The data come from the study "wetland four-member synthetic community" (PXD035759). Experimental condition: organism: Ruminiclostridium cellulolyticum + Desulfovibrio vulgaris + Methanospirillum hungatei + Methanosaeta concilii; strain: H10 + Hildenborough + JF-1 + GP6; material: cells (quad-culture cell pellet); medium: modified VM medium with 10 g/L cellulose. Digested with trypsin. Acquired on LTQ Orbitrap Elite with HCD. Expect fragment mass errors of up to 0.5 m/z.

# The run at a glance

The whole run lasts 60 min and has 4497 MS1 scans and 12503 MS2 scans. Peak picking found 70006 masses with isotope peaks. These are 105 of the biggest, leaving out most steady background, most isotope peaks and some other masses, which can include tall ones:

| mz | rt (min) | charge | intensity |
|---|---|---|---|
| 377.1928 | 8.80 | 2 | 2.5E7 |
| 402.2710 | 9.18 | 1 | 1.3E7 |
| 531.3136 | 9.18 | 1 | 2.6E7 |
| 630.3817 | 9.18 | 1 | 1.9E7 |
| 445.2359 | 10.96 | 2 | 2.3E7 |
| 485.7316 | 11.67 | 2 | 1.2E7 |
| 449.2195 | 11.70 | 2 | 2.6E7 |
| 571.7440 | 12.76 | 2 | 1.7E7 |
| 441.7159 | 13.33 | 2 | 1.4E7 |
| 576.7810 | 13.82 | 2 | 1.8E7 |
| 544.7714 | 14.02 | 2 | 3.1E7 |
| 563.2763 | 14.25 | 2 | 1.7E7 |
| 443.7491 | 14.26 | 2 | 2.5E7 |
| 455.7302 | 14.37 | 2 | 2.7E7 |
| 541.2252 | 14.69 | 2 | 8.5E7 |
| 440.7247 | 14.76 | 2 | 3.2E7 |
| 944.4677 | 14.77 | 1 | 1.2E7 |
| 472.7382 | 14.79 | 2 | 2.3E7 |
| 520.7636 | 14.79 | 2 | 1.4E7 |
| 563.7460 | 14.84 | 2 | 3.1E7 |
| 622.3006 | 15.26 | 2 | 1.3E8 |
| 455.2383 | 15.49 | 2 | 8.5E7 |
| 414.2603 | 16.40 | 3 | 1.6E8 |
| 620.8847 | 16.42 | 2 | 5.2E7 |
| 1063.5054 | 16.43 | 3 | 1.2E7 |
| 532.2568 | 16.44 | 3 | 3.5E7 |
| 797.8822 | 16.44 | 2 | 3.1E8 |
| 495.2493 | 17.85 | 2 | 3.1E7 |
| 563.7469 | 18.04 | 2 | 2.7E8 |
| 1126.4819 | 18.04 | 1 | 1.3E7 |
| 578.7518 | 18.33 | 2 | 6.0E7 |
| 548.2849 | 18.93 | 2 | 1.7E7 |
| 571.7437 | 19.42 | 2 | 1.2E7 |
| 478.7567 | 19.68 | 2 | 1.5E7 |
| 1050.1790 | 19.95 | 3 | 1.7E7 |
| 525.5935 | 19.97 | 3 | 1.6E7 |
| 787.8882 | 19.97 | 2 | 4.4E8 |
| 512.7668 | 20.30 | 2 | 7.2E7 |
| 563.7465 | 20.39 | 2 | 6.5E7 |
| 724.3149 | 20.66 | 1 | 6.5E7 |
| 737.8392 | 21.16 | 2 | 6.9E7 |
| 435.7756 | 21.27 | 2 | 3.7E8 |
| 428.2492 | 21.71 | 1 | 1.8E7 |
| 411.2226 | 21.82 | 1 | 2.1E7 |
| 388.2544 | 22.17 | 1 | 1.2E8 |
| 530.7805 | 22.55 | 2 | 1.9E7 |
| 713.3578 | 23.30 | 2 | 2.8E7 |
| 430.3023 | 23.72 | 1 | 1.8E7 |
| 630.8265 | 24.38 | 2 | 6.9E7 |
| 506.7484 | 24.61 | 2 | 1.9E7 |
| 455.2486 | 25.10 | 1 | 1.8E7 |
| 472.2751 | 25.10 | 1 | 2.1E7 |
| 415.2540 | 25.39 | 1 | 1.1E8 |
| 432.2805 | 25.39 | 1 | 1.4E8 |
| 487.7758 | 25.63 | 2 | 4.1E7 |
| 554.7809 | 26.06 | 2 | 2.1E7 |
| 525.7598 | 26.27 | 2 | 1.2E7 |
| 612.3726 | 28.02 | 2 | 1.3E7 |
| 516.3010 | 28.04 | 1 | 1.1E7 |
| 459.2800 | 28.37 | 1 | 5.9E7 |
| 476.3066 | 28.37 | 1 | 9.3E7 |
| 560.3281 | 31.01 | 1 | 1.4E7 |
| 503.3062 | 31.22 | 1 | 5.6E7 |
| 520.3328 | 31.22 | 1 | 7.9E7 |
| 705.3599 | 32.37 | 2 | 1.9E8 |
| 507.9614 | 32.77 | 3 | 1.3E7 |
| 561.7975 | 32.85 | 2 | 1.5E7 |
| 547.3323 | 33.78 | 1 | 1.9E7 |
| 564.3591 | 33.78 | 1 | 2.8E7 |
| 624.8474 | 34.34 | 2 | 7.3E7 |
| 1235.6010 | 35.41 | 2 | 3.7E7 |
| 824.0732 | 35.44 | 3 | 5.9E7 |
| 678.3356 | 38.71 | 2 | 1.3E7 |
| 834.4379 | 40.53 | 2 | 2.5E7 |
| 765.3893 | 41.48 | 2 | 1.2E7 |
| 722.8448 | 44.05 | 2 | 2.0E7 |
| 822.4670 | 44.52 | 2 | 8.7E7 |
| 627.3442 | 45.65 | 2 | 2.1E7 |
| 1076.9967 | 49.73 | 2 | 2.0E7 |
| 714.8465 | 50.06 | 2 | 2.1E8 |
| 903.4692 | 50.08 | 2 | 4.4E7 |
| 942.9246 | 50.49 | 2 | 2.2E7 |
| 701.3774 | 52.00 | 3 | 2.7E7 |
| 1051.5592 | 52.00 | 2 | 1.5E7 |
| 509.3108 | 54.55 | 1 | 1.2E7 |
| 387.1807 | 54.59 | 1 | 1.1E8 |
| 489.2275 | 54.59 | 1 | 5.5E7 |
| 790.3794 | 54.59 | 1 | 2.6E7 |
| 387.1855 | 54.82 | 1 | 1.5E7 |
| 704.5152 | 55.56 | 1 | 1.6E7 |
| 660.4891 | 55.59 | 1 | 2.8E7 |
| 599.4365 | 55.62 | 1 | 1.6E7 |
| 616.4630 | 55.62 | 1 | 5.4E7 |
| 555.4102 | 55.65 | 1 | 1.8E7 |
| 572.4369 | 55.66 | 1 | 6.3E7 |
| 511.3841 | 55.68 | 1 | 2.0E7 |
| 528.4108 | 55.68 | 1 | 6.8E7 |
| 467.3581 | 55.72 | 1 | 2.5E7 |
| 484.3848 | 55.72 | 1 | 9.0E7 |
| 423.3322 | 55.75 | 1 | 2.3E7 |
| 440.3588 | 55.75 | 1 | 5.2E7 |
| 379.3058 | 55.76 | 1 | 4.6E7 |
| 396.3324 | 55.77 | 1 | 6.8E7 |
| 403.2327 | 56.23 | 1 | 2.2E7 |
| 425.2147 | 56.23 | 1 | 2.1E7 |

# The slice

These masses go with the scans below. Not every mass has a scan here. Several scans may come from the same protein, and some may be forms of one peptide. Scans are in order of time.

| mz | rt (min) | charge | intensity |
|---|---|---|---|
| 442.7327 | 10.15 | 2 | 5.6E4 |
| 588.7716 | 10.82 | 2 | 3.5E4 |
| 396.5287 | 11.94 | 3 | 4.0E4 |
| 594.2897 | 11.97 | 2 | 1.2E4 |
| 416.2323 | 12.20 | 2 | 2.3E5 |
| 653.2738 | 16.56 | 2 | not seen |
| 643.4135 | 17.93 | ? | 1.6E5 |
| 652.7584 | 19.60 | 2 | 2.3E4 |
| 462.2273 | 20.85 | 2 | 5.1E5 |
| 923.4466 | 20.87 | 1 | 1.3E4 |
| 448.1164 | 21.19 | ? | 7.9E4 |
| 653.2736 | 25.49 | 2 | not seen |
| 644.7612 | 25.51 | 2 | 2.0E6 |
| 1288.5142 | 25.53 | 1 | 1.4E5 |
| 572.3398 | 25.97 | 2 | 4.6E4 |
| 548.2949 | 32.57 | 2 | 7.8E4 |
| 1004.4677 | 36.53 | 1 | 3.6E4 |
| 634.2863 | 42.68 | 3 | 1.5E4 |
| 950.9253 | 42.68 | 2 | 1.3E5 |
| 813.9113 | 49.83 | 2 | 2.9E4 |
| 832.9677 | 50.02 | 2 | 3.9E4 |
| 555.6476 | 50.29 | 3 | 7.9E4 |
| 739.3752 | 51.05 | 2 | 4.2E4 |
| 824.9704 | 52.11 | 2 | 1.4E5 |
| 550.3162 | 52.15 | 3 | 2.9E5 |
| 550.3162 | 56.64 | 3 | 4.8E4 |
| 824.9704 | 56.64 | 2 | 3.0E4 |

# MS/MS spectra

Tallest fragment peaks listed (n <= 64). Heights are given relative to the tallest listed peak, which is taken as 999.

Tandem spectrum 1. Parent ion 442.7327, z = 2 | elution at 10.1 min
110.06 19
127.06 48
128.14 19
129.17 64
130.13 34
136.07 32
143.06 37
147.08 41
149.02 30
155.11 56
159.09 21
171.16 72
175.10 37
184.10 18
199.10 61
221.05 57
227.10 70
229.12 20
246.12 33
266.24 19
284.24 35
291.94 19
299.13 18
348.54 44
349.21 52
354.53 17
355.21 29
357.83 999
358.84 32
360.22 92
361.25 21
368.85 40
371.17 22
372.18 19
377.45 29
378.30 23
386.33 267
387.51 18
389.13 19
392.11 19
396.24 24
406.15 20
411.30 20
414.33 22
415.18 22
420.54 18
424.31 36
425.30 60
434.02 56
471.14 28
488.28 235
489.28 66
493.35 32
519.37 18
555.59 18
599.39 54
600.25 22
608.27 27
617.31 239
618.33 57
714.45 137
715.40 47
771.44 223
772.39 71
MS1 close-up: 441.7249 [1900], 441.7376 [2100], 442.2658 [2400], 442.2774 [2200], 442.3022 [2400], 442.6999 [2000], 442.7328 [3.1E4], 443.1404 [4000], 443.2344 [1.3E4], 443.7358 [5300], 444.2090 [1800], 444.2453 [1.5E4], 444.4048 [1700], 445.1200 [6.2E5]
Possible sequences:
1. LGPEQNAR - almost certain
From: Methyl-coenzyme M reductase subunit alpha (mcrA, F4BXY1, Methanothrix soehngenii)
Explained peaks: 357.83 y(6)^2 | 386.33 y(7)^2 | 617.31 y(5) | 488.28 y(4) | 771.44 y(7) | 714.45 y(6) | 360.22 y(3) | 171.16 b(2) | 772.39 y(7)+i | 489.28 y(4)+i | 618.33 y(5)+i | 599.39 y(5)-H2O | 715.40 y(6)+i | 143.06 a(2) | 175.10 y(1) | 246.12 y(2) | 361.25 y(3)+i | 229.12 y(2)-NH3

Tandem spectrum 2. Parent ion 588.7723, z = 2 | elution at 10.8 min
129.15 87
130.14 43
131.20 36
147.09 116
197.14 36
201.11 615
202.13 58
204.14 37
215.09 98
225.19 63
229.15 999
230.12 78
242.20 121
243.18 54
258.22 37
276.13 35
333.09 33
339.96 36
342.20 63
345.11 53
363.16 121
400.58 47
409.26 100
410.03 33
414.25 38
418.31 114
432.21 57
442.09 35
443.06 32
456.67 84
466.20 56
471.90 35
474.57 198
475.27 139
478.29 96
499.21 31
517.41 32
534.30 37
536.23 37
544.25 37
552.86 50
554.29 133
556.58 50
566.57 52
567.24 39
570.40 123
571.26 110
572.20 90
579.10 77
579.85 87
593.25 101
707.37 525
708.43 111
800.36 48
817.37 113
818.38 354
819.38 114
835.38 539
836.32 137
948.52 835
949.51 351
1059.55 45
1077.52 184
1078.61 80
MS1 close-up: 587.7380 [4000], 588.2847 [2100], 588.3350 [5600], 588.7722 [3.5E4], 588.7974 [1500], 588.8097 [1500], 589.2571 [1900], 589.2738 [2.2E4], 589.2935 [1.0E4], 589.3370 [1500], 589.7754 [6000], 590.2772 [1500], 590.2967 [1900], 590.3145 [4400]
Possible sequences:
1. VEIQNDDSEK - almost certain
From: HPrNtr domain-containing protein (Ccel_2245, B8I4T2)
Explained peaks: 229.15 b(2) | 948.52 y(8) | 201.11 a(2) | 835.38 y(7) | 707.37 y(6) | 818.38 y(7)-NH3 | 949.51 y(8)+i | 1077.52 y(9) | 836.32 y(7)+i | 363.16 y(3) | 147.09 y(1) | 418.31 y(7)^2 | 819.38 y(7)-NH3+i | 817.37 y(7)-H2O | 708.43 y(6)+i | 593.25 y(5) | 409.26 y(7)-H2O^2 | 478.29 y(4) | 129.15 y(1)-H2O | 579.85 parent-H2O^2 | 1078.61 y(9)+i | 342.20 b(3) | 1059.55 y(9)-H2O | 567.24 b(5)-NH3 | 258.22 y(2)-H2O | 276.13 y(2)

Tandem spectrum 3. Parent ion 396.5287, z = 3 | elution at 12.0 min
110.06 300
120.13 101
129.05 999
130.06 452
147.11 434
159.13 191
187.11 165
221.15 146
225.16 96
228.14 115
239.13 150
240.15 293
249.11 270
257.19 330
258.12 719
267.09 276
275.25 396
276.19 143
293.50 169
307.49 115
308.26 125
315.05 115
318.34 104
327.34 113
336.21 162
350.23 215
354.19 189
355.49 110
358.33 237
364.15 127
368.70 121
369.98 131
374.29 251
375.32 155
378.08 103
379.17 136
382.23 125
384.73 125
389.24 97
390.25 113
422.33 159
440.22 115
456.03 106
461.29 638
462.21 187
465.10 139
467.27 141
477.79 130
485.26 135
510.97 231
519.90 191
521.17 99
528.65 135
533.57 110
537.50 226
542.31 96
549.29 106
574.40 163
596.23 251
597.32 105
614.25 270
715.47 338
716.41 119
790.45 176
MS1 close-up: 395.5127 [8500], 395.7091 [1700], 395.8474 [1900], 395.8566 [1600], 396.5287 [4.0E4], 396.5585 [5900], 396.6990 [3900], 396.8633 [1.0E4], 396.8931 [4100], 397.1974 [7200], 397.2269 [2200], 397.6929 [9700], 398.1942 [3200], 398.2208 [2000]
Possible sequences:
1. MEHSELSVQK - almost certain
From: Anti-sigma factor antagonist (Ccel_0398, B8I5W6)
Explained peaks: 129.05 y(1)-H2O | 258.12 y(2)-NH3 | 461.29 y(4) | 147.11 y(1) | 275.25 y(2) | 257.19 y(2)-H2O | 110.06 imm H | 614.25 b(5) | 596.23 b(5)-H2O | 374.29 y(3) | 462.21 y(4)+i | 790.45 y(7) | 574.40 y(5) | 485.26 b(4) | 364.15 b(6)^2 | 597.32 b(5)-H2O+i | 521.17 b(9)^2

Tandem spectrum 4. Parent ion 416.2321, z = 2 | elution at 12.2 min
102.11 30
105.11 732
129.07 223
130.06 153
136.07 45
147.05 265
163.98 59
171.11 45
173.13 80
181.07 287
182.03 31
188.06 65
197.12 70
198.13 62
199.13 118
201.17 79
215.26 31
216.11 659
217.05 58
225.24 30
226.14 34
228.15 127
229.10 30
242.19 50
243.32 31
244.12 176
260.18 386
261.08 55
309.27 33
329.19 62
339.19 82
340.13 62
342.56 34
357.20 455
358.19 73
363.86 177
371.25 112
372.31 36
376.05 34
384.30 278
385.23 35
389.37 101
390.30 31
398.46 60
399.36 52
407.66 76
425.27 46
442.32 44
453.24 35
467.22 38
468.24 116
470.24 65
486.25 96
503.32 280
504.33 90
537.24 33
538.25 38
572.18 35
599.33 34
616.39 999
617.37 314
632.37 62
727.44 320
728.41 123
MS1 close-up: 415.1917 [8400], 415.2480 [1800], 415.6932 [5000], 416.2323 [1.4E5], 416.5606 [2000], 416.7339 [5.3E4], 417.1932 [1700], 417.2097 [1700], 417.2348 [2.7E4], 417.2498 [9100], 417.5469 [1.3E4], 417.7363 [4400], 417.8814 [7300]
Possible sequences:
1. SQLNEIK - almost certain
From: Lipoprotein (Ccel_2974, B8I8T6)
Explained peaks: 616.39 y(5) | 216.11 b(2) | 260.18 y(2) | 727.44 y(6)-NH3 | 617.37 y(5)+i | 503.32 y(4) | 147.05 y(1) | 129.07 y(1)-H2O | 363.86 y(6)-H2O^2 | 728.41 y(6)-NH3+i | 199.13 b(2)-NH3 | 371.25 y(3)-H2O | 389.37 y(3) | 486.25 y(4)-NH3 | 504.33 y(4)+i | 188.06 a(2) | 329.19 b(3) | 242.19 y(2)-H2O | 425.27 b(4)-H2O | 599.33 y(5)-NH3 | 390.30 y(3)+i

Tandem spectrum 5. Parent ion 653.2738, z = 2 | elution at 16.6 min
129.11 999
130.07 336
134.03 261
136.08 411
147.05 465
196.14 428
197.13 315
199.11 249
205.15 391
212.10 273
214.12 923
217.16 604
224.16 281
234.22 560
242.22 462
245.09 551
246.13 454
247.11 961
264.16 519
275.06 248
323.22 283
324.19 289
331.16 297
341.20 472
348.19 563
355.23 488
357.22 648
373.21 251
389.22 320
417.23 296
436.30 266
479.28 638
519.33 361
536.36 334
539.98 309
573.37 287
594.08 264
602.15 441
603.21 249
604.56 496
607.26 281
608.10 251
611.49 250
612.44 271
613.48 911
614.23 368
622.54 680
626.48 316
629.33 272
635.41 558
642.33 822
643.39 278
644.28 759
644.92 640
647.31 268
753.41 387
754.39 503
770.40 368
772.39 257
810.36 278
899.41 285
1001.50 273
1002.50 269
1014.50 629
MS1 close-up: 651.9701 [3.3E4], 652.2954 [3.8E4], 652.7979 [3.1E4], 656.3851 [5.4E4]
Possible sequences:
1. QYDEQYMNSK - almost certain
From: UvrD-like helicase ATP-binding domain-containing protein (Ccel_1050, B8I9F0)
Explained peaks: 129.11 y(1)-H2O | 642.33 y(5) | 644.28 parent-H2O^2 | 479.28 y(4) | 1014.50 y(8) | 348.19 y(3) | 234.22 y(2) | 264.16 a(2) | 147.05 y(1) | 136.08 imm Y | 770.40 y(6) | 536.36 b(4) | 389.22 b(3)-H2O | 331.16 y(3)-NH3 | 899.41 y(7) | 810.36 b(6)-NH3 | 643.39 y(5)+i | 647.31 b(5)-NH3 | 275.06 b(2)-NH3

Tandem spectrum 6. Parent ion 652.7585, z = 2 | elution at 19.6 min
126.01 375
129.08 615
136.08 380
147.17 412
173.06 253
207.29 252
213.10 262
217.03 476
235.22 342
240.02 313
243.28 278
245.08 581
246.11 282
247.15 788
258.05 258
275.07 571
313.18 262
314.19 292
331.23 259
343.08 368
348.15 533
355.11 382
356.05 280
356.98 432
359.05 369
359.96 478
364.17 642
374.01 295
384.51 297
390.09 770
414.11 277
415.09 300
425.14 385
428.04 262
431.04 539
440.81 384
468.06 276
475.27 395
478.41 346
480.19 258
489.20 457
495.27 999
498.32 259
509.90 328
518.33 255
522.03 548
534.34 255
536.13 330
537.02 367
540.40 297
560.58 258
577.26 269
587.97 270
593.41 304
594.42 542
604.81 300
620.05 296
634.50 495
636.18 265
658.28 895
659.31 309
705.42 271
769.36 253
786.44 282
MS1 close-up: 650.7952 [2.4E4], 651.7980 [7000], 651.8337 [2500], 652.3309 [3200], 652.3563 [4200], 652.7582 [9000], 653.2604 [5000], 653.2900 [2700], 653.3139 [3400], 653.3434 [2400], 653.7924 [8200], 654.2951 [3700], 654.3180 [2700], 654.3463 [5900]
Possible sequences:
1. [-17.0265]-QYDEQYM[+15.9949]NSK - almost certain
From: UvrD-like helicase ATP-binding domain-containing protein (Ccel_1050, B8I9F0)
Explained peaks: 495.27 y(4) | 658.28 y(5) | 247.15 a(2) | 390.09 b(3) | 129.08 y(1)-H2O | 275.07 b(2) | 348.15 y(3) | 147.17 y(1) | 136.08 imm Y | 659.31 y(5)+i | 786.44 y(6) | 258.05 b(2)-NH3

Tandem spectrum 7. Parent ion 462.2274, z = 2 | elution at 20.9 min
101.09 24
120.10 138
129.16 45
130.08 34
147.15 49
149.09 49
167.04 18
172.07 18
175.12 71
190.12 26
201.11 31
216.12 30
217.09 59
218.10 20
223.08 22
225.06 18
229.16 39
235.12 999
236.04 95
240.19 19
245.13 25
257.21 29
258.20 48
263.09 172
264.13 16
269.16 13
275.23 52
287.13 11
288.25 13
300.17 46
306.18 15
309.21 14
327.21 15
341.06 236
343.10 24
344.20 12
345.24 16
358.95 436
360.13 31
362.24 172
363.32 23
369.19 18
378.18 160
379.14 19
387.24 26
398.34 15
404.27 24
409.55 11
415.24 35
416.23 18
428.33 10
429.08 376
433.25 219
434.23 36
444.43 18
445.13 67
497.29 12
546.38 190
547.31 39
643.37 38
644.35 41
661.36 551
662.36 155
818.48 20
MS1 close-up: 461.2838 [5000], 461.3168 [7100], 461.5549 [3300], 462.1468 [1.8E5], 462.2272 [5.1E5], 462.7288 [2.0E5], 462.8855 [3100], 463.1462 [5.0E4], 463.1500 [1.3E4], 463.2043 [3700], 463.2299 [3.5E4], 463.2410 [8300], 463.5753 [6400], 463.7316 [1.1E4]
Possible sequences:
1. DFDLASQK - almost certain
From: Methyl-coenzyme M reductase subunit alpha (mcrA, F4BXY1, Methanothrix soehngenii)
Explained peaks: 235.12 a(2) | 661.36 y(6) | 433.25 y(4) | 546.38 y(5) | 362.24 y(3) | 263.09 b(2) | 378.18 b(3) | 662.36 y(6)+i | 120.10 imm F | 275.23 y(2) | 147.15 y(1) | 258.20 y(2)-NH3 | 129.16 y(1)-H2O | 644.35 y(6)-NH3 | 547.31 y(5)+i | 643.37 y(6)-H2O | 434.23 y(4)+i | 415.24 y(4)-H2O | 257.21 y(2)-H2O | 245.13 b(2)-H2O | 363.32 y(3)+i | 379.14 b(3)+i

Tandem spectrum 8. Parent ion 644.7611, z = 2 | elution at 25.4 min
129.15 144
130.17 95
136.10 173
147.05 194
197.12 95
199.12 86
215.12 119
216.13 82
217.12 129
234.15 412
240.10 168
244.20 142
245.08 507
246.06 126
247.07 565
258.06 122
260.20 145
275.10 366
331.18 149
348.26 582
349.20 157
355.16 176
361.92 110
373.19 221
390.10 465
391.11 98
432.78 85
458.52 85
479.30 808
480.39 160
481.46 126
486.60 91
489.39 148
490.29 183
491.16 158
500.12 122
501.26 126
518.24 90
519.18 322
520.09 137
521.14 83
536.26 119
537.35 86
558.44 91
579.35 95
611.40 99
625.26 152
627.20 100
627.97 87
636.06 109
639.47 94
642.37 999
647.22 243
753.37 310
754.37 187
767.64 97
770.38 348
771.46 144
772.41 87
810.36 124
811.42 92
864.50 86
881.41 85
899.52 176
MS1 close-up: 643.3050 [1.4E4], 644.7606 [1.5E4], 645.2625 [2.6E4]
Relative to scan 6, this peptide measures about 15.99 Da lighter. Shared peaks include scan 6's b(2), b(3), y(1) and y(3). Moved by the same mass: scan 6's y(4) to 479.30, y(5) to 642.37, y(6) to 770.38.
Possible sequences:
1. [-17.0265]-QYDEQYMNSK - almost certain
From: UvrD-like helicase ATP-binding domain-containing protein (Ccel_1050, B8I9F0)
Explained peaks: 642.37 y(5) | 479.30 y(4) | 348.26 y(3) | 247.07 a(2) | 390.10 b(3) | 234.15 y(2) | 275.10 b(2) | 770.38 y(6) | 519.18 b(4) | 753.37 y(6)-NH3 | 647.22 b(5) | 373.19 b(3)-NH3 | 147.05 y(1) | 754.37 y(6)-NH3+i | 899.52 y(7) | 136.10 imm Y | 480.39 y(4)+i | 625.26 y(5)-NH3 | 331.18 y(3)-NH3 | 129.15 y(1)-H2O | 771.46 y(6)+i | 520.09 b(4)+i | 217.12 y(2)-NH3 | 501.26 b(4)-H2O | 810.36 b(6) | 258.06 b(2)-NH3 | 636.06 parent-H2O^2 | 391.11 b(3)+i | 881.41 y(7)-H2O

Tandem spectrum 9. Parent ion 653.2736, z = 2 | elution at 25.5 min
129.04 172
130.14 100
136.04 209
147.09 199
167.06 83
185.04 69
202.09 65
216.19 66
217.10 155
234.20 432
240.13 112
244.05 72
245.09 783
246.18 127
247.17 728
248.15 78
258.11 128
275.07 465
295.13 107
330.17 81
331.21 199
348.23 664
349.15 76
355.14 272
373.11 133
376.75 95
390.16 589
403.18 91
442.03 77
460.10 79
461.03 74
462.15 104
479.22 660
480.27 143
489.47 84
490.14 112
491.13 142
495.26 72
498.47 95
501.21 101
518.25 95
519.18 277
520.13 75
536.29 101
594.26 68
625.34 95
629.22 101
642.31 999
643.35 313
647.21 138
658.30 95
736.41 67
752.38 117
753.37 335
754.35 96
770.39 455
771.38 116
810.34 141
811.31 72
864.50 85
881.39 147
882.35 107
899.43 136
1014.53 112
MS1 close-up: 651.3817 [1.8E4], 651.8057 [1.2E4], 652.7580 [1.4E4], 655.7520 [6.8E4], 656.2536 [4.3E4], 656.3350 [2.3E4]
The same precursor as scan 5, but 9 min later. Recurring here: scan 5's y(1), y(2), y(3), y(4), y(5), y(6), y(7) and y(8).
Possible sequences:
1. QYDEQYMNSK - almost certain
From: UvrD-like helicase ATP-binding domain-containing protein (Ccel_1050, B8I9F0)
Explained peaks: 642.31 y(5) | 348.23 y(3) | 479.22 y(4) | 390.16 b(3)-NH3 | 275.07 b(2)-NH3 | 770.39 y(6) | 234.20 y(2) | 753.37 y(6)-NH3 | 643.35 y(5)+i | 519.18 b(4)-NH3 | 136.04 imm Y | 147.09 y(1) | 331.21 y(3)-NH3 | 129.04 y(1)-H2O | 881.39 y(7)-H2O | 480.27 y(4)+i | 810.34 b(6)-NH3 | 647.21 b(5)-NH3 | 899.43 y(7) | 752.38 y(6)-H2O | 771.38 y(6)+i | 1014.53 y(8) | 882.35 y(7)-H2O+i | 536.29 b(4) | 754.35 y(6)-NH3+i | 625.34 y(5)-NH3 | 518.25 b(4)-H2O | 330.17 y(3)-H2O | 520.13 b(4)-NH3+i | 811.31 b(6)-NH3+i | 216.19 y(2)-H2O

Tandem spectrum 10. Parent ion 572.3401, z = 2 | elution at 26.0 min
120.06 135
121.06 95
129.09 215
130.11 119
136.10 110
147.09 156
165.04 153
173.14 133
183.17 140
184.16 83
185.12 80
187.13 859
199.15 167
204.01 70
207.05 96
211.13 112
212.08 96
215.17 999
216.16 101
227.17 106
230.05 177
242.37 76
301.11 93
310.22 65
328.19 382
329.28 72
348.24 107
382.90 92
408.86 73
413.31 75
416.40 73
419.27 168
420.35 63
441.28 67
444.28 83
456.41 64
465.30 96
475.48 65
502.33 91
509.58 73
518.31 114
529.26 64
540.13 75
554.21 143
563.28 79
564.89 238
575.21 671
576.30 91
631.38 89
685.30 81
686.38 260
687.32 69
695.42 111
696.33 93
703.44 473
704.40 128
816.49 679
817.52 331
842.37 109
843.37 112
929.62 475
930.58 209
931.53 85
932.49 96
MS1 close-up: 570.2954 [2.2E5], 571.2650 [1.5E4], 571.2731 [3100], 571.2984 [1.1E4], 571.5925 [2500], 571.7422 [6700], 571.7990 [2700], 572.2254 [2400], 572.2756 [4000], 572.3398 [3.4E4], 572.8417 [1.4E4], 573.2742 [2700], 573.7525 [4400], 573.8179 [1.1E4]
Possible sequences:
1. TLIIQGVAGSGK - almost certain
From: UvrD-like helicase ATP-binding domain-containing protein (Ccel_1050, B8I9F0)
Explained peaks: 215.17 b(2) | 187.13 a(2) | 816.49 y(9) | 575.21 y(7) | 929.62 y(10) | 703.44 y(8) | 328.19 b(3) | 817.52 y(9)+i | 686.38 y(8)-NH3 | 129.09 y(1)-H2O | 930.58 y(10)+i | 419.27 y(5) | 147.09 y(1) | 704.40 y(8)+i | 518.31 y(6) | 348.24 y(4) | 465.30 y(10)^2 | 576.30 y(7)+i | 563.28 parent-H2O^2 | 413.31 a(4) | 408.86 y(9)^2 | 687.32 y(8)-NH3+i | 441.28 b(4) | 310.22 b(3)-H2O | 456.41 y(10)-H2O^2 | 420.35 y(5)+i

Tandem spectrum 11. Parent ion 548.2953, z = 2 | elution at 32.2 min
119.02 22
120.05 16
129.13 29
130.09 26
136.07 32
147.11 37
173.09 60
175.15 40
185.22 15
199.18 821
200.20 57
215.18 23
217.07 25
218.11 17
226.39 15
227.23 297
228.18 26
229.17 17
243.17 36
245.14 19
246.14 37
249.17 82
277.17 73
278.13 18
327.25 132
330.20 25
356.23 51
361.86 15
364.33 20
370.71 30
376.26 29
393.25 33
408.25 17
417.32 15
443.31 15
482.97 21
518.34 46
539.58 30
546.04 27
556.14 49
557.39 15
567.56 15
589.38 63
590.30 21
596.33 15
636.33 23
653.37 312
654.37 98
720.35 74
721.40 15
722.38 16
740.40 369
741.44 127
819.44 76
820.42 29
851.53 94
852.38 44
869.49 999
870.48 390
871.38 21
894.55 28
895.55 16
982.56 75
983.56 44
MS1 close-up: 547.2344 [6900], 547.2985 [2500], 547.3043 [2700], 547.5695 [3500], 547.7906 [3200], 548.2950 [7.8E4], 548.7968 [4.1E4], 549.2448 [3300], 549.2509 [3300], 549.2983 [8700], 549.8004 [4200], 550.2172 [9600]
Possible sequences:
1. LIESPYFAR - almost certain
From: UvrD-like helicase ATP-binding domain-containing protein (Ccel_1050, B8I9F0)
Explained peaks: 869.49 y(7) | 199.18 a(2) | 870.48 y(7)+i | 740.40 y(6) | 653.37 y(5) | 227.23 b(2) | 327.25 y(5)^2 | 741.44 y(6)+i | 654.37 y(5)+i | 851.53 y(7)-H2O | 982.56 y(8) | 356.23 b(3) | 983.56 y(8)+i | 175.15 y(1) | 246.14 y(2) | 393.25 y(3) | 136.07 imm Y | 370.71 y(6)^2 | 376.26 y(3)-NH3 | 636.33 y(5)-NH3 | 443.31 b(4)

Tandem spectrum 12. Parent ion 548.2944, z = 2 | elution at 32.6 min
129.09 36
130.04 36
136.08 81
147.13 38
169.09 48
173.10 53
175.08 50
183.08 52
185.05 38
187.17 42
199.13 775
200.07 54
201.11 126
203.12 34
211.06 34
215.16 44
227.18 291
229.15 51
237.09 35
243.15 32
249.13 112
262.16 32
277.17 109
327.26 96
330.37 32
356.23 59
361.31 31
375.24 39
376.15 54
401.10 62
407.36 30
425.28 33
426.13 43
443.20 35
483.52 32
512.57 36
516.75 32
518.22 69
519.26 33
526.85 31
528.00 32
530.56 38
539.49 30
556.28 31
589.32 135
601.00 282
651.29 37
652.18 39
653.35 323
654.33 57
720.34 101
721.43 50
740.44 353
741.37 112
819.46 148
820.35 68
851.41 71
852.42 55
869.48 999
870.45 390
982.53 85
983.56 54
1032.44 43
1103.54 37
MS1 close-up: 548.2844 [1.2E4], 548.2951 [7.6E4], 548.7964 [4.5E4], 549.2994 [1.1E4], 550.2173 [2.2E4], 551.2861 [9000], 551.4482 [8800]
Same precursor as scan 11 and at about the same time. Recurring here: that scan's b(3), b(4), y(1), y(5), y(5)^2, y(6), y(7) and y(8).
Possible sequences:
1. LIESPYFAR - almost certain
From: UvrD-like helicase ATP-binding domain-containing protein (Ccel_1050, B8I9F0)
Explained peaks: 869.48 y(7) | 199.13 a(2) | 870.45 y(7)+i | 740.44 y(6) | 653.35 y(5) | 227.18 b(2) | 741.37 y(6)+i | 327.26 y(5)^2 | 982.53 y(8) | 136.08 imm Y | 851.41 y(7)-H2O | 356.23 b(3) | 654.33 y(5)+i | 376.15 y(3)-NH3 | 983.56 y(8)+i | 229.15 y(2)-NH3 | 175.08 y(1) | 375.24 y(3)-H2O | 443.20 b(4) | 425.28 b(4)-H2O | 556.28 y(4)

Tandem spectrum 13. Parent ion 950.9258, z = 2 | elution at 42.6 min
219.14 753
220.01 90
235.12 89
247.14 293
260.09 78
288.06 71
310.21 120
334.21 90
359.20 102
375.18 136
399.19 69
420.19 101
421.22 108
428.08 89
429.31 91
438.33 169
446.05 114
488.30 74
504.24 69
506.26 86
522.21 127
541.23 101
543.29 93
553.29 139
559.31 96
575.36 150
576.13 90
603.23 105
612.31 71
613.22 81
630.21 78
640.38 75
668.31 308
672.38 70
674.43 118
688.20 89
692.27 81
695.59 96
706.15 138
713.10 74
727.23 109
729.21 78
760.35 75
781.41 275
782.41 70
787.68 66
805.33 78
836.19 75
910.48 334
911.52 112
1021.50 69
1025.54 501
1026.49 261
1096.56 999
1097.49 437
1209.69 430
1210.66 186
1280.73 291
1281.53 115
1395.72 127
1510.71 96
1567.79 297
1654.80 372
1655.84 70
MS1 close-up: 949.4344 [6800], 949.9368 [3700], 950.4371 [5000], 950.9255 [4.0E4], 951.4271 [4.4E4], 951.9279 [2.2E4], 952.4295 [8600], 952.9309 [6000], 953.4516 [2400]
Possible sequences:
1. VFSGDDALADEIDDQYK - almost certain
From: Methyl-coenzyme M reductase subunit alpha (mcrA, F4BXY1, Methanothrix soehngenii)
Explained peaks: 1096.56 y(9) | 219.14 a(2) | 1025.54 y(8) | 1097.49 y(9)+i | 1209.69 y(10) | 1654.80 y(15) | 910.48 y(7) | 668.31 y(5) | 1567.79 y(14) | 247.14 b(2) | 1280.73 y(11) | 781.41 y(6) | 1026.49 y(8)+i | 1210.66 y(10)+i | 438.33 y(3) | 553.29 y(4) | 1395.72 y(12) | 310.21 y(2) | 674.43 b(7)-H2O | 1281.53 y(11)+i | 911.52 y(7)+i | 421.22 y(3)-NH3 | 603.23 b(6)-H2O | 1510.71 y(13) | 334.21 b(3) | 506.26 b(5) | 692.27 b(7) | 805.33 b(8) | 488.30 b(5)-H2O | 782.41 y(6)+i | 1655.84 y(15)+i | 504.24 y(8)-H2O^2

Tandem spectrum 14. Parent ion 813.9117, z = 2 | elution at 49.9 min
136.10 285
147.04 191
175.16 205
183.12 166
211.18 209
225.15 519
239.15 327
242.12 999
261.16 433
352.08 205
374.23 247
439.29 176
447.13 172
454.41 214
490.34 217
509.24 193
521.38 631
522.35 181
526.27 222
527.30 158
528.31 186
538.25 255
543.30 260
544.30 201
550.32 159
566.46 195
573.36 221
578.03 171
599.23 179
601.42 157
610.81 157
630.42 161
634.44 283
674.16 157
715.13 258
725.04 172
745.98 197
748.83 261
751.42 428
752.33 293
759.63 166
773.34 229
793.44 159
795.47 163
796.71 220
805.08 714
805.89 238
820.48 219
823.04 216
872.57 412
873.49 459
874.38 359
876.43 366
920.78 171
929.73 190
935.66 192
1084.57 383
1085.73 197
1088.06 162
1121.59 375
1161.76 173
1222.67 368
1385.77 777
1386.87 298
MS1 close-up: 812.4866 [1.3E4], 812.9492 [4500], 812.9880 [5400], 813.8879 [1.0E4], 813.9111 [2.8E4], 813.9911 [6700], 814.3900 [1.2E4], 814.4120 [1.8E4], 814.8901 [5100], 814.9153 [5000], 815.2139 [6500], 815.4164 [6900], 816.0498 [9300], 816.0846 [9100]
Possible sequences:
1. IQYTADDWIFINK - almost certain
From: Lipoprotein (Ccel_2974, B8I8T6)
Explained peaks: 242.12 b(2) | 1385.77 y(11) | 805.08 parent-H2O^2 | 521.38 y(4) | 225.15 b(2)-NH3 | 261.16 y(2) | 1121.59 y(9) | 1222.67 y(10) | 1386.87 y(11)+i | 136.10 imm Y | 634.44 y(5) | 374.23 y(3) | 820.48 y(6) | 935.66 y(7) | 147.04 y(1) | 522.35 y(4)+i

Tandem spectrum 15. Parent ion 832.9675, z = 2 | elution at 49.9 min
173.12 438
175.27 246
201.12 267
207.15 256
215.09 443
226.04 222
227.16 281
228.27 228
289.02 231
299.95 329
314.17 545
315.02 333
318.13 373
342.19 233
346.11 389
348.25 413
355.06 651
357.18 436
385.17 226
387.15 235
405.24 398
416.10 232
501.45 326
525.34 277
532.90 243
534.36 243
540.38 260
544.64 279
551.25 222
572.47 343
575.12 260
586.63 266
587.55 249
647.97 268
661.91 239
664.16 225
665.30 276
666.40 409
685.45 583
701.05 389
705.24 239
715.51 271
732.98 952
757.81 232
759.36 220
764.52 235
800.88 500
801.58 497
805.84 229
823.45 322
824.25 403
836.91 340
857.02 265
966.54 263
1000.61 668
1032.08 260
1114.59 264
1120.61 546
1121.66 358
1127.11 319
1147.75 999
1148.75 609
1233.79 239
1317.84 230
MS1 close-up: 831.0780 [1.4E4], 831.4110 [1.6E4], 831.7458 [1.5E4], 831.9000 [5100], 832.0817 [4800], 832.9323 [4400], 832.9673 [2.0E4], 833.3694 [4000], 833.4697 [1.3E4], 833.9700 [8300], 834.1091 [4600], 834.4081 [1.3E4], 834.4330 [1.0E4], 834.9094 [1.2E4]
Possible sequences:
1. SIM[+15.9949]GIFSLDLSKPIK - almost certain
From: HPrNtr domain-containing protein (Ccel_2245, B8I4T2)
Explained peaks: 1147.75 y(10) | 732.98 y(13)^2 | 1000.61 y(9) | 1148.75 y(10)+i | 685.45 y(6) | 173.12 a(2) | 357.18 y(3) | 348.25 b(3) | 824.25 parent-H2O^2 | 405.24 b(4) | 572.47 y(5) | 665.30 b(6) | 201.12 b(2) | 387.15 b(4)-H2O | 1317.84 y(12)

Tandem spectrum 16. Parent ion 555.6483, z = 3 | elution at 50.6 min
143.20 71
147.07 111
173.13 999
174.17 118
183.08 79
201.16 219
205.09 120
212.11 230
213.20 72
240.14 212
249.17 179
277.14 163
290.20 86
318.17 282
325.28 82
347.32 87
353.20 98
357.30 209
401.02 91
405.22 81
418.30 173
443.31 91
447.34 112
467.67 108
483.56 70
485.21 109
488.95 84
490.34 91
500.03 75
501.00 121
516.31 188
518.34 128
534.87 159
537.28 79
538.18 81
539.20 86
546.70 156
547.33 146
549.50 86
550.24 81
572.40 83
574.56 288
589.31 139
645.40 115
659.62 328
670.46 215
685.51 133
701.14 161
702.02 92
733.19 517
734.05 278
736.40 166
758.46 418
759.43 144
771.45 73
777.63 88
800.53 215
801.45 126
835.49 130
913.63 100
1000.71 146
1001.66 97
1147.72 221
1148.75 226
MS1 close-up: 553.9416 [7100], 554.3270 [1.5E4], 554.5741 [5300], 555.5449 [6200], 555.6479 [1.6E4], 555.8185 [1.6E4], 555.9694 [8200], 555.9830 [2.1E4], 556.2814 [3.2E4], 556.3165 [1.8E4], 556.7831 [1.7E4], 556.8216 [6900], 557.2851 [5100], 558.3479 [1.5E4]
The same neutral mass as scan 15, at another charge. Recurring here: scan 15's b(2), b(4), y(3), y(5), y(6), y(9), y(10) and y(13)^2.
Possible sequences:
1. SIM[+15.9949]GIFSLDLSKPIK - almost certain
From: HPrNtr domain-containing protein (Ccel_2245, B8I4T2)
Explained peaks: 173.13 a(2) | 733.19 y(13)^2 | 659.62 y(12)^2 | 574.56 y(10)^2 | 1147.72 y(10) | 201.16 b(2) | 800.53 y(7) | 357.30 y(3) | 1000.71 y(9) | 547.33 b(10)^2 | 685.51 y(6) | 518.34 b(5) | 801.45 y(7)+i | 501.00 y(9)^2 | 147.07 y(1) | 913.63 y(8) | 1001.66 y(9)+i | 401.02 y(7)^2 | 490.34 a(5) | 572.40 y(5) | 405.22 b(4) | 183.08 b(2)-H2O

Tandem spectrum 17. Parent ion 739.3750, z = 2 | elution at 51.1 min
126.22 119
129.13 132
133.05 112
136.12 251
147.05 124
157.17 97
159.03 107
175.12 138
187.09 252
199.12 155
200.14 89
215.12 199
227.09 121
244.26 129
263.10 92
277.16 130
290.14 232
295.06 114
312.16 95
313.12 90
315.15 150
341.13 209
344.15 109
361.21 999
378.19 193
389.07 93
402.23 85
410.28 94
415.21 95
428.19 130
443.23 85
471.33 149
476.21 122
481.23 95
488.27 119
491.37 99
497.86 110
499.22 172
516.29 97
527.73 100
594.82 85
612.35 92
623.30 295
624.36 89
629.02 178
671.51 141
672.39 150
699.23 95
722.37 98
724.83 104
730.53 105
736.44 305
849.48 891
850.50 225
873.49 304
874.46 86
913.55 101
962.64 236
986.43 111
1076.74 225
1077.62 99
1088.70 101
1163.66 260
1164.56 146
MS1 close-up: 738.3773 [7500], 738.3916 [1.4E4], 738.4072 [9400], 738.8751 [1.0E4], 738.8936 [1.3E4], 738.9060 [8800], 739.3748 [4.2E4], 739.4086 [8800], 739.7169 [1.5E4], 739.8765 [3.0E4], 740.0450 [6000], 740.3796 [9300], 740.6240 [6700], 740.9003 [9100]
Possible sequences:
1. ADQSNILIFDWR - almost certain
From: UvrD-like helicase ATP-binding domain-containing protein (Ccel_1050, B8I9F0)
Explained peaks: 361.21 y(2) | 849.48 y(6) | 736.44 y(5) | 623.30 y(4) | 1163.66 y(9) | 187.09 b(2) | 962.64 y(7) | 850.50 y(6)+i | 1076.74 y(8) | 499.22 b(5)-NH3 | 315.15 b(3) | 1164.56 y(9)+i | 175.12 y(1) | 476.21 y(3) | 488.27 a(5) | 344.15 y(2)-NH3 | 730.53 parent-H2O^2 | 1077.62 y(8)+i | 157.17 y(1)-H2O | 516.29 b(5) | 612.35 b(6)-NH3 | 624.36 y(4)+i | 402.23 b(4)

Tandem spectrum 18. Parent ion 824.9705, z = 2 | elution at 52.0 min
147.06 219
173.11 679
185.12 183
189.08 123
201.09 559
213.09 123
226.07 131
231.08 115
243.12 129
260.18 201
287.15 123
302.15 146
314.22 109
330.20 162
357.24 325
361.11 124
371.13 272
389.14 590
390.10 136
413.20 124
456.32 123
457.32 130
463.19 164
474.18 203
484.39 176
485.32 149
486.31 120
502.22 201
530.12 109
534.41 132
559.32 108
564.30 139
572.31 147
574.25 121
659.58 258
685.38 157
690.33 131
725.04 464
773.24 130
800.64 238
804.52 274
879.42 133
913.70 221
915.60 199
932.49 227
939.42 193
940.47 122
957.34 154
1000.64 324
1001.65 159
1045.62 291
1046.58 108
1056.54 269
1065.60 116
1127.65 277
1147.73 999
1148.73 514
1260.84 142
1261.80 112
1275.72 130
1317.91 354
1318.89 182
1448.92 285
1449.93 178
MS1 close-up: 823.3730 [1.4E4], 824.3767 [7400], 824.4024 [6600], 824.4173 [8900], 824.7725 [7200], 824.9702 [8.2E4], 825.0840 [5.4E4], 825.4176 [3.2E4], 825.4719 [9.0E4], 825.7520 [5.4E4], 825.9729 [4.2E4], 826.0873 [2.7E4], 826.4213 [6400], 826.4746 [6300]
Against scan 15, this peptide measures about 15.99 Da lighter. Recurring here: that scan's b(2), y(3), y(5), y(6), y(9), y(10) and y(12). Shifted by that mass, divided by the ion's charge: scan 15's b(4) to 389.14, y(13)^2 to 725.04.
Possible sequences:
1. SIMGIFSLDLSKPIK - almost certain
From: HPrNtr domain-containing protein (Ccel_2245, B8I4T2)
Explained peaks: 1147.73 y(10) | 173.11 a(2) | 389.14 b(4) | 201.09 b(2) | 1148.73 y(10)+i | 725.04 y(13)^2 | 1317.91 y(12) | 357.24 y(3) | 1000.64 y(9) | 1448.92 y(13) | 371.13 b(4)-H2O | 659.58 y(12)^2 | 800.64 y(7) | 913.70 y(8) | 147.06 y(1) | 474.18 a(5) | 260.18 y(2) | 502.22 b(5) | 1318.89 y(12)+i | 1449.93 y(13)+i | 484.39 b(5)-H2O | 1001.65 y(9)+i | 685.38 y(6) | 572.31 y(5) | 1260.84 y(11) | 390.10 b(4)+i | 457.32 y(8)^2 | 1275.72 b(12)-NH3 | 243.12 y(2)-NH3 | 361.11 a(4) | 1261.80 y(11)+i | 314.22 b(3)-H2O

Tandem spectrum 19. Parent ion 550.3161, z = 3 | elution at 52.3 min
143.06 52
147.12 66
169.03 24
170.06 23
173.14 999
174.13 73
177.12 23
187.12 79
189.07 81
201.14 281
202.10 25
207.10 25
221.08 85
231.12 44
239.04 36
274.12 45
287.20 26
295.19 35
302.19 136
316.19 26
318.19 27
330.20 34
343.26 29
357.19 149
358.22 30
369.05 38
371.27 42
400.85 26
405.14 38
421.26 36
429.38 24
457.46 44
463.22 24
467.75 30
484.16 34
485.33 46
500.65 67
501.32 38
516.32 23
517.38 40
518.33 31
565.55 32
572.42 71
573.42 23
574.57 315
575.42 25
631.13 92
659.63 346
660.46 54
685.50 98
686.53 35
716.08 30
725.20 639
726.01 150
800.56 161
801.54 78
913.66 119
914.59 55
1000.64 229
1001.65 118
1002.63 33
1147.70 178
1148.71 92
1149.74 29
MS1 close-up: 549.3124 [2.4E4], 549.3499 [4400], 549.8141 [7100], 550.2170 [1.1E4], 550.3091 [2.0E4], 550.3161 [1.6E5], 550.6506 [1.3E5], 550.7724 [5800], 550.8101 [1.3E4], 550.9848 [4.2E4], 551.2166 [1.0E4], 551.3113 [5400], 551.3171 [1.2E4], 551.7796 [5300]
The same neutral mass as scan 18, at another charge and at about the same time. Recurring here: that scan's y(6), y(7), y(8), y(8)^2, y(9), y(10), y(12)^2 and y(13)^2.
Possible sequences:
1. SIMGIFSLDLSKPIK - almost certain
From: HPrNtr domain-containing protein (Ccel_2245, B8I4T2)
Explained peaks: 173.14 a(2) | 725.20 y(13)^2 | 659.63 y(12)^2 | 574.57 y(10)^2 | 201.14 b(2) | 1000.64 y(9) | 1147.70 y(10) | 800.56 y(7) | 357.19 y(3) | 913.66 y(8) | 1001.65 y(9)+i | 685.50 y(6) | 631.13 y(11)^2 | 1148.71 y(10)+i | 801.54 y(7)+i | 572.42 y(5) | 147.12 y(1) | 914.59 y(8)+i | 485.33 y(4) | 457.46 y(8)^2 | 371.27 b(4)-H2O | 686.53 y(6)+i | 358.22 y(3)+i | 343.26 y(6)^2 | 400.85 y(7)^2 | 573.42 y(5)+i

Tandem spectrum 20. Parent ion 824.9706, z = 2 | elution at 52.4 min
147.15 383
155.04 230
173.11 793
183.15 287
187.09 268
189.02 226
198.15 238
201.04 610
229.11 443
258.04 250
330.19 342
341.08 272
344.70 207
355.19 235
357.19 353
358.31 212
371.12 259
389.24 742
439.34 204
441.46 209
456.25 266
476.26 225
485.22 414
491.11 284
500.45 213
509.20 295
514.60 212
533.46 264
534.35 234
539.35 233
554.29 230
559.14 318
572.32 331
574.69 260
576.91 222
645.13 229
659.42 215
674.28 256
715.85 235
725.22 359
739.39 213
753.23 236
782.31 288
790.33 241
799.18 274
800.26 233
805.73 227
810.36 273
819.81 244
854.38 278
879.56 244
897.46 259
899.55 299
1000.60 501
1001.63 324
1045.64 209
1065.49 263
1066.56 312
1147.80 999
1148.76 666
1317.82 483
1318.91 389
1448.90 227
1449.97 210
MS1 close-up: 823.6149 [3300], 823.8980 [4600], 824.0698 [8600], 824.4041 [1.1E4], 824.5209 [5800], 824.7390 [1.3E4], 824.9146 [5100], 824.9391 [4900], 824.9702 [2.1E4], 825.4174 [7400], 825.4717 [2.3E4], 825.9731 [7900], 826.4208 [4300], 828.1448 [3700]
Same neutral mass as scan 19, at another charge and at about the same time. Recurring here: that scan's y(1), y(3), y(4), y(5), y(9), y(10), y(12)^2 and y(13)^2.
Possible sequences:
1. SIMGIFSLDLSKPIK - almost certain
From: HPrNtr domain-containing protein (Ccel_2245, B8I4T2)
Explained peaks: 1147.80 y(10) | 173.11 a(2) | 389.24 b(4) | 1148.76 y(10)+i | 201.04 b(2) | 1000.60 y(9) | 1317.82 y(12) | 485.22 y(4) | 1318.91 y(12)+i | 147.15 y(1) | 725.22 y(13)^2 | 357.19 y(3) | 572.32 y(5) | 1001.63 y(9)+i | 183.15 b(2)-H2O | 371.12 b(4)-H2O | 554.29 y(5)-H2O | 1448.90 y(13) | 659.42 y(12)^2 | 1449.97 y(13)+i

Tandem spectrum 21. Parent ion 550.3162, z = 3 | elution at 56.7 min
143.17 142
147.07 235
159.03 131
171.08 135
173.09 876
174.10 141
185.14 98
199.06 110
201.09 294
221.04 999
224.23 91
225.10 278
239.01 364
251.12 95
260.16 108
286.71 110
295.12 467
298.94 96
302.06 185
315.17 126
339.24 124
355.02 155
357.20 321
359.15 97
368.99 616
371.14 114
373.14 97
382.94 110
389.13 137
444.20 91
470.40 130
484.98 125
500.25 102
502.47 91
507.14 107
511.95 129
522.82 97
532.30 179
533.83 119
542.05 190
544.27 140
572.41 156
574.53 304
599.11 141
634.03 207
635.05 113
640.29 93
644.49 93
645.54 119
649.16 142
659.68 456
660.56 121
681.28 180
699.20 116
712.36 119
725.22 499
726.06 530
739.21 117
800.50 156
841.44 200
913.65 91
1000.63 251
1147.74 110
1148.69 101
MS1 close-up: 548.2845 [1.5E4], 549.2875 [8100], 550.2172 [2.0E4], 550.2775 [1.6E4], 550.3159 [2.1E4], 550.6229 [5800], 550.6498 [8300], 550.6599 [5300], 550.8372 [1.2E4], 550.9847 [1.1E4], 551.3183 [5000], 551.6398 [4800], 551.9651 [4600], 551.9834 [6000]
The same neutral mass as scan 20, at another charge, but 4 min later. Shared peaks include that scan's b(4), y(1), y(3), y(5), y(9), y(10), y(12)^2 and y(13)^2.
Possible sequences:
1. SIMGIFSLDLSKPIK - almost certain
From: HPrNtr domain-containing protein (Ccel_2245, B8I4T2)
Explained peaks: 173.09 a(2) | 368.99 b(7)^2 | 725.22 y(13)^2 | 659.68 y(12)^2 | 357.20 y(3) | 574.53 y(10)^2 | 201.09 b(2) | 1000.63 y(9) | 147.07 y(1) | 800.50 y(7) | 572.41 y(5) | 544.27 parent-H2O^3 | 389.13 b(4) | 339.24 y(3)-H2O | 371.14 b(4)-H2O | 1147.74 y(10) | 286.71 y(5)^2 | 260.16 y(2) | 1148.69 y(10)+i | 913.65 y(8)

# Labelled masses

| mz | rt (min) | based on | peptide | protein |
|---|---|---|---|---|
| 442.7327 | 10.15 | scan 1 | LGPEQNAR | mcrA |
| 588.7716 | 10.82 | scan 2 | VEIQNDDSEK | HPrNtr domain-containing protein (B8I4T2) |
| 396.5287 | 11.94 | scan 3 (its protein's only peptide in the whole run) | MEHSELSVQK | Anti-sigma factor antagonist (B8I5W6) (rests on one peptide) |
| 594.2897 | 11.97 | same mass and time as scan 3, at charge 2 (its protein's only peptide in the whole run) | MEHSELSVQK | Anti-sigma factor antagonist (B8I5W6) (rests on one peptide) |
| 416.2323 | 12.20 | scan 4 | SQLNEIK | Lipoprotein (B8I8T6) |
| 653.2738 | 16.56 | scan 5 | QYDEQYMNSK | UvrD-like helicase ATP-binding domain-containing protein (B8I9F0) |
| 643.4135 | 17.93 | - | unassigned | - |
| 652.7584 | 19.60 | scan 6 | [-17.0265]-QYDEQYM[+15.9949]NSK | UvrD-like helicase ATP-binding domain-containing protein (B8I9F0) |
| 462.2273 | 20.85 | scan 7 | DFDLASQK | mcrA |
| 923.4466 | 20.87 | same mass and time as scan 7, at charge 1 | DFDLASQK | mcrA |
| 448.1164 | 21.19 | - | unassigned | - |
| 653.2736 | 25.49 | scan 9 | QYDEQYMNSK | UvrD-like helicase ATP-binding domain-containing protein (B8I9F0) |
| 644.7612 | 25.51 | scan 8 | [-17.0265]-QYDEQYMNSK | UvrD-like helicase ATP-binding domain-containing protein (B8I9F0) |
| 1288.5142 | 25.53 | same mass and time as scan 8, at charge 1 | [-17.0265]-QYDEQYMNSK | UvrD-like helicase ATP-binding domain-containing protein (B8I9F0) |
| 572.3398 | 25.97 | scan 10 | TLIIQGVAGSGK | UvrD-like helicase ATP-binding domain-containing protein (B8I9F0) |
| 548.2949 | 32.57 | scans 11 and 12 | LIESPYFAR | UvrD-like helicase ATP-binding domain-containing protein (B8I9F0) |
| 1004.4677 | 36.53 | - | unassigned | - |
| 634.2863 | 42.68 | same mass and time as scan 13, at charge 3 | VFSGDDALADEIDDQYK | mcrA |
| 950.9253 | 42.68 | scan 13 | VFSGDDALADEIDDQYK | mcrA |
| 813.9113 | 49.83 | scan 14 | IQYTADDWIFINK | Lipoprotein (B8I8T6) |
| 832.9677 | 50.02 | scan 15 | SIM[+15.9949]GIFSLDLSKPIK | HPrNtr domain-containing protein (B8I4T2) |
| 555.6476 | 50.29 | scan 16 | SIM[+15.9949]GIFSLDLSKPIK | HPrNtr domain-containing protein (B8I4T2) |
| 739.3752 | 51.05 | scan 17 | ADQSNILIFDWR | UvrD-like helicase ATP-binding domain-containing protein (B8I9F0) |
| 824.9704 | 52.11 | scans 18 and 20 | SIMGIFSLDLSKPIK | HPrNtr domain-containing protein (B8I4T2) |
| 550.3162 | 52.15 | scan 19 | SIMGIFSLDLSKPIK | HPrNtr domain-containing protein (B8I4T2) |
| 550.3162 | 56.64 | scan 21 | SIMGIFSLDLSKPIK | HPrNtr domain-containing protein (B8I4T2) |
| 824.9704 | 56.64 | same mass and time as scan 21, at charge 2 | SIMGIFSLDLSKPIK | HPrNtr domain-containing protein (B8I4T2) |

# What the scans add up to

- Scans 1, 7 and 13: 3 peptides of Methyl-coenzyme M reductase subunit alpha (mcrA, F4BXY1, Methanothrix soehngenii). These scans cover residues 21-28, 34-41 and 173-189 of its 559 residues.
- Scans 2, 15, 16, 18, 19, 20 and 21: 2 peptides of HPrNtr domain-containing protein (Ccel_2245, B8I4T2). These scans cover residues 41-65 of its 75 residues.
- Scans 4 and 14: 2 peptides of Lipoprotein (Ccel_2974, B8I8T6). These scans cover residues 52-58 and 185-197 of its 289 residues.
- Scans 5, 6, 8, 9, 10, 11, 12 and 17: 4 peptides of UvrD-like helicase ATP-binding domain-containing protein (Ccel_1050, B8I9F0). These scans cover residues 54-63, 105-113, 137-148 and 238-249 of its 702 residues.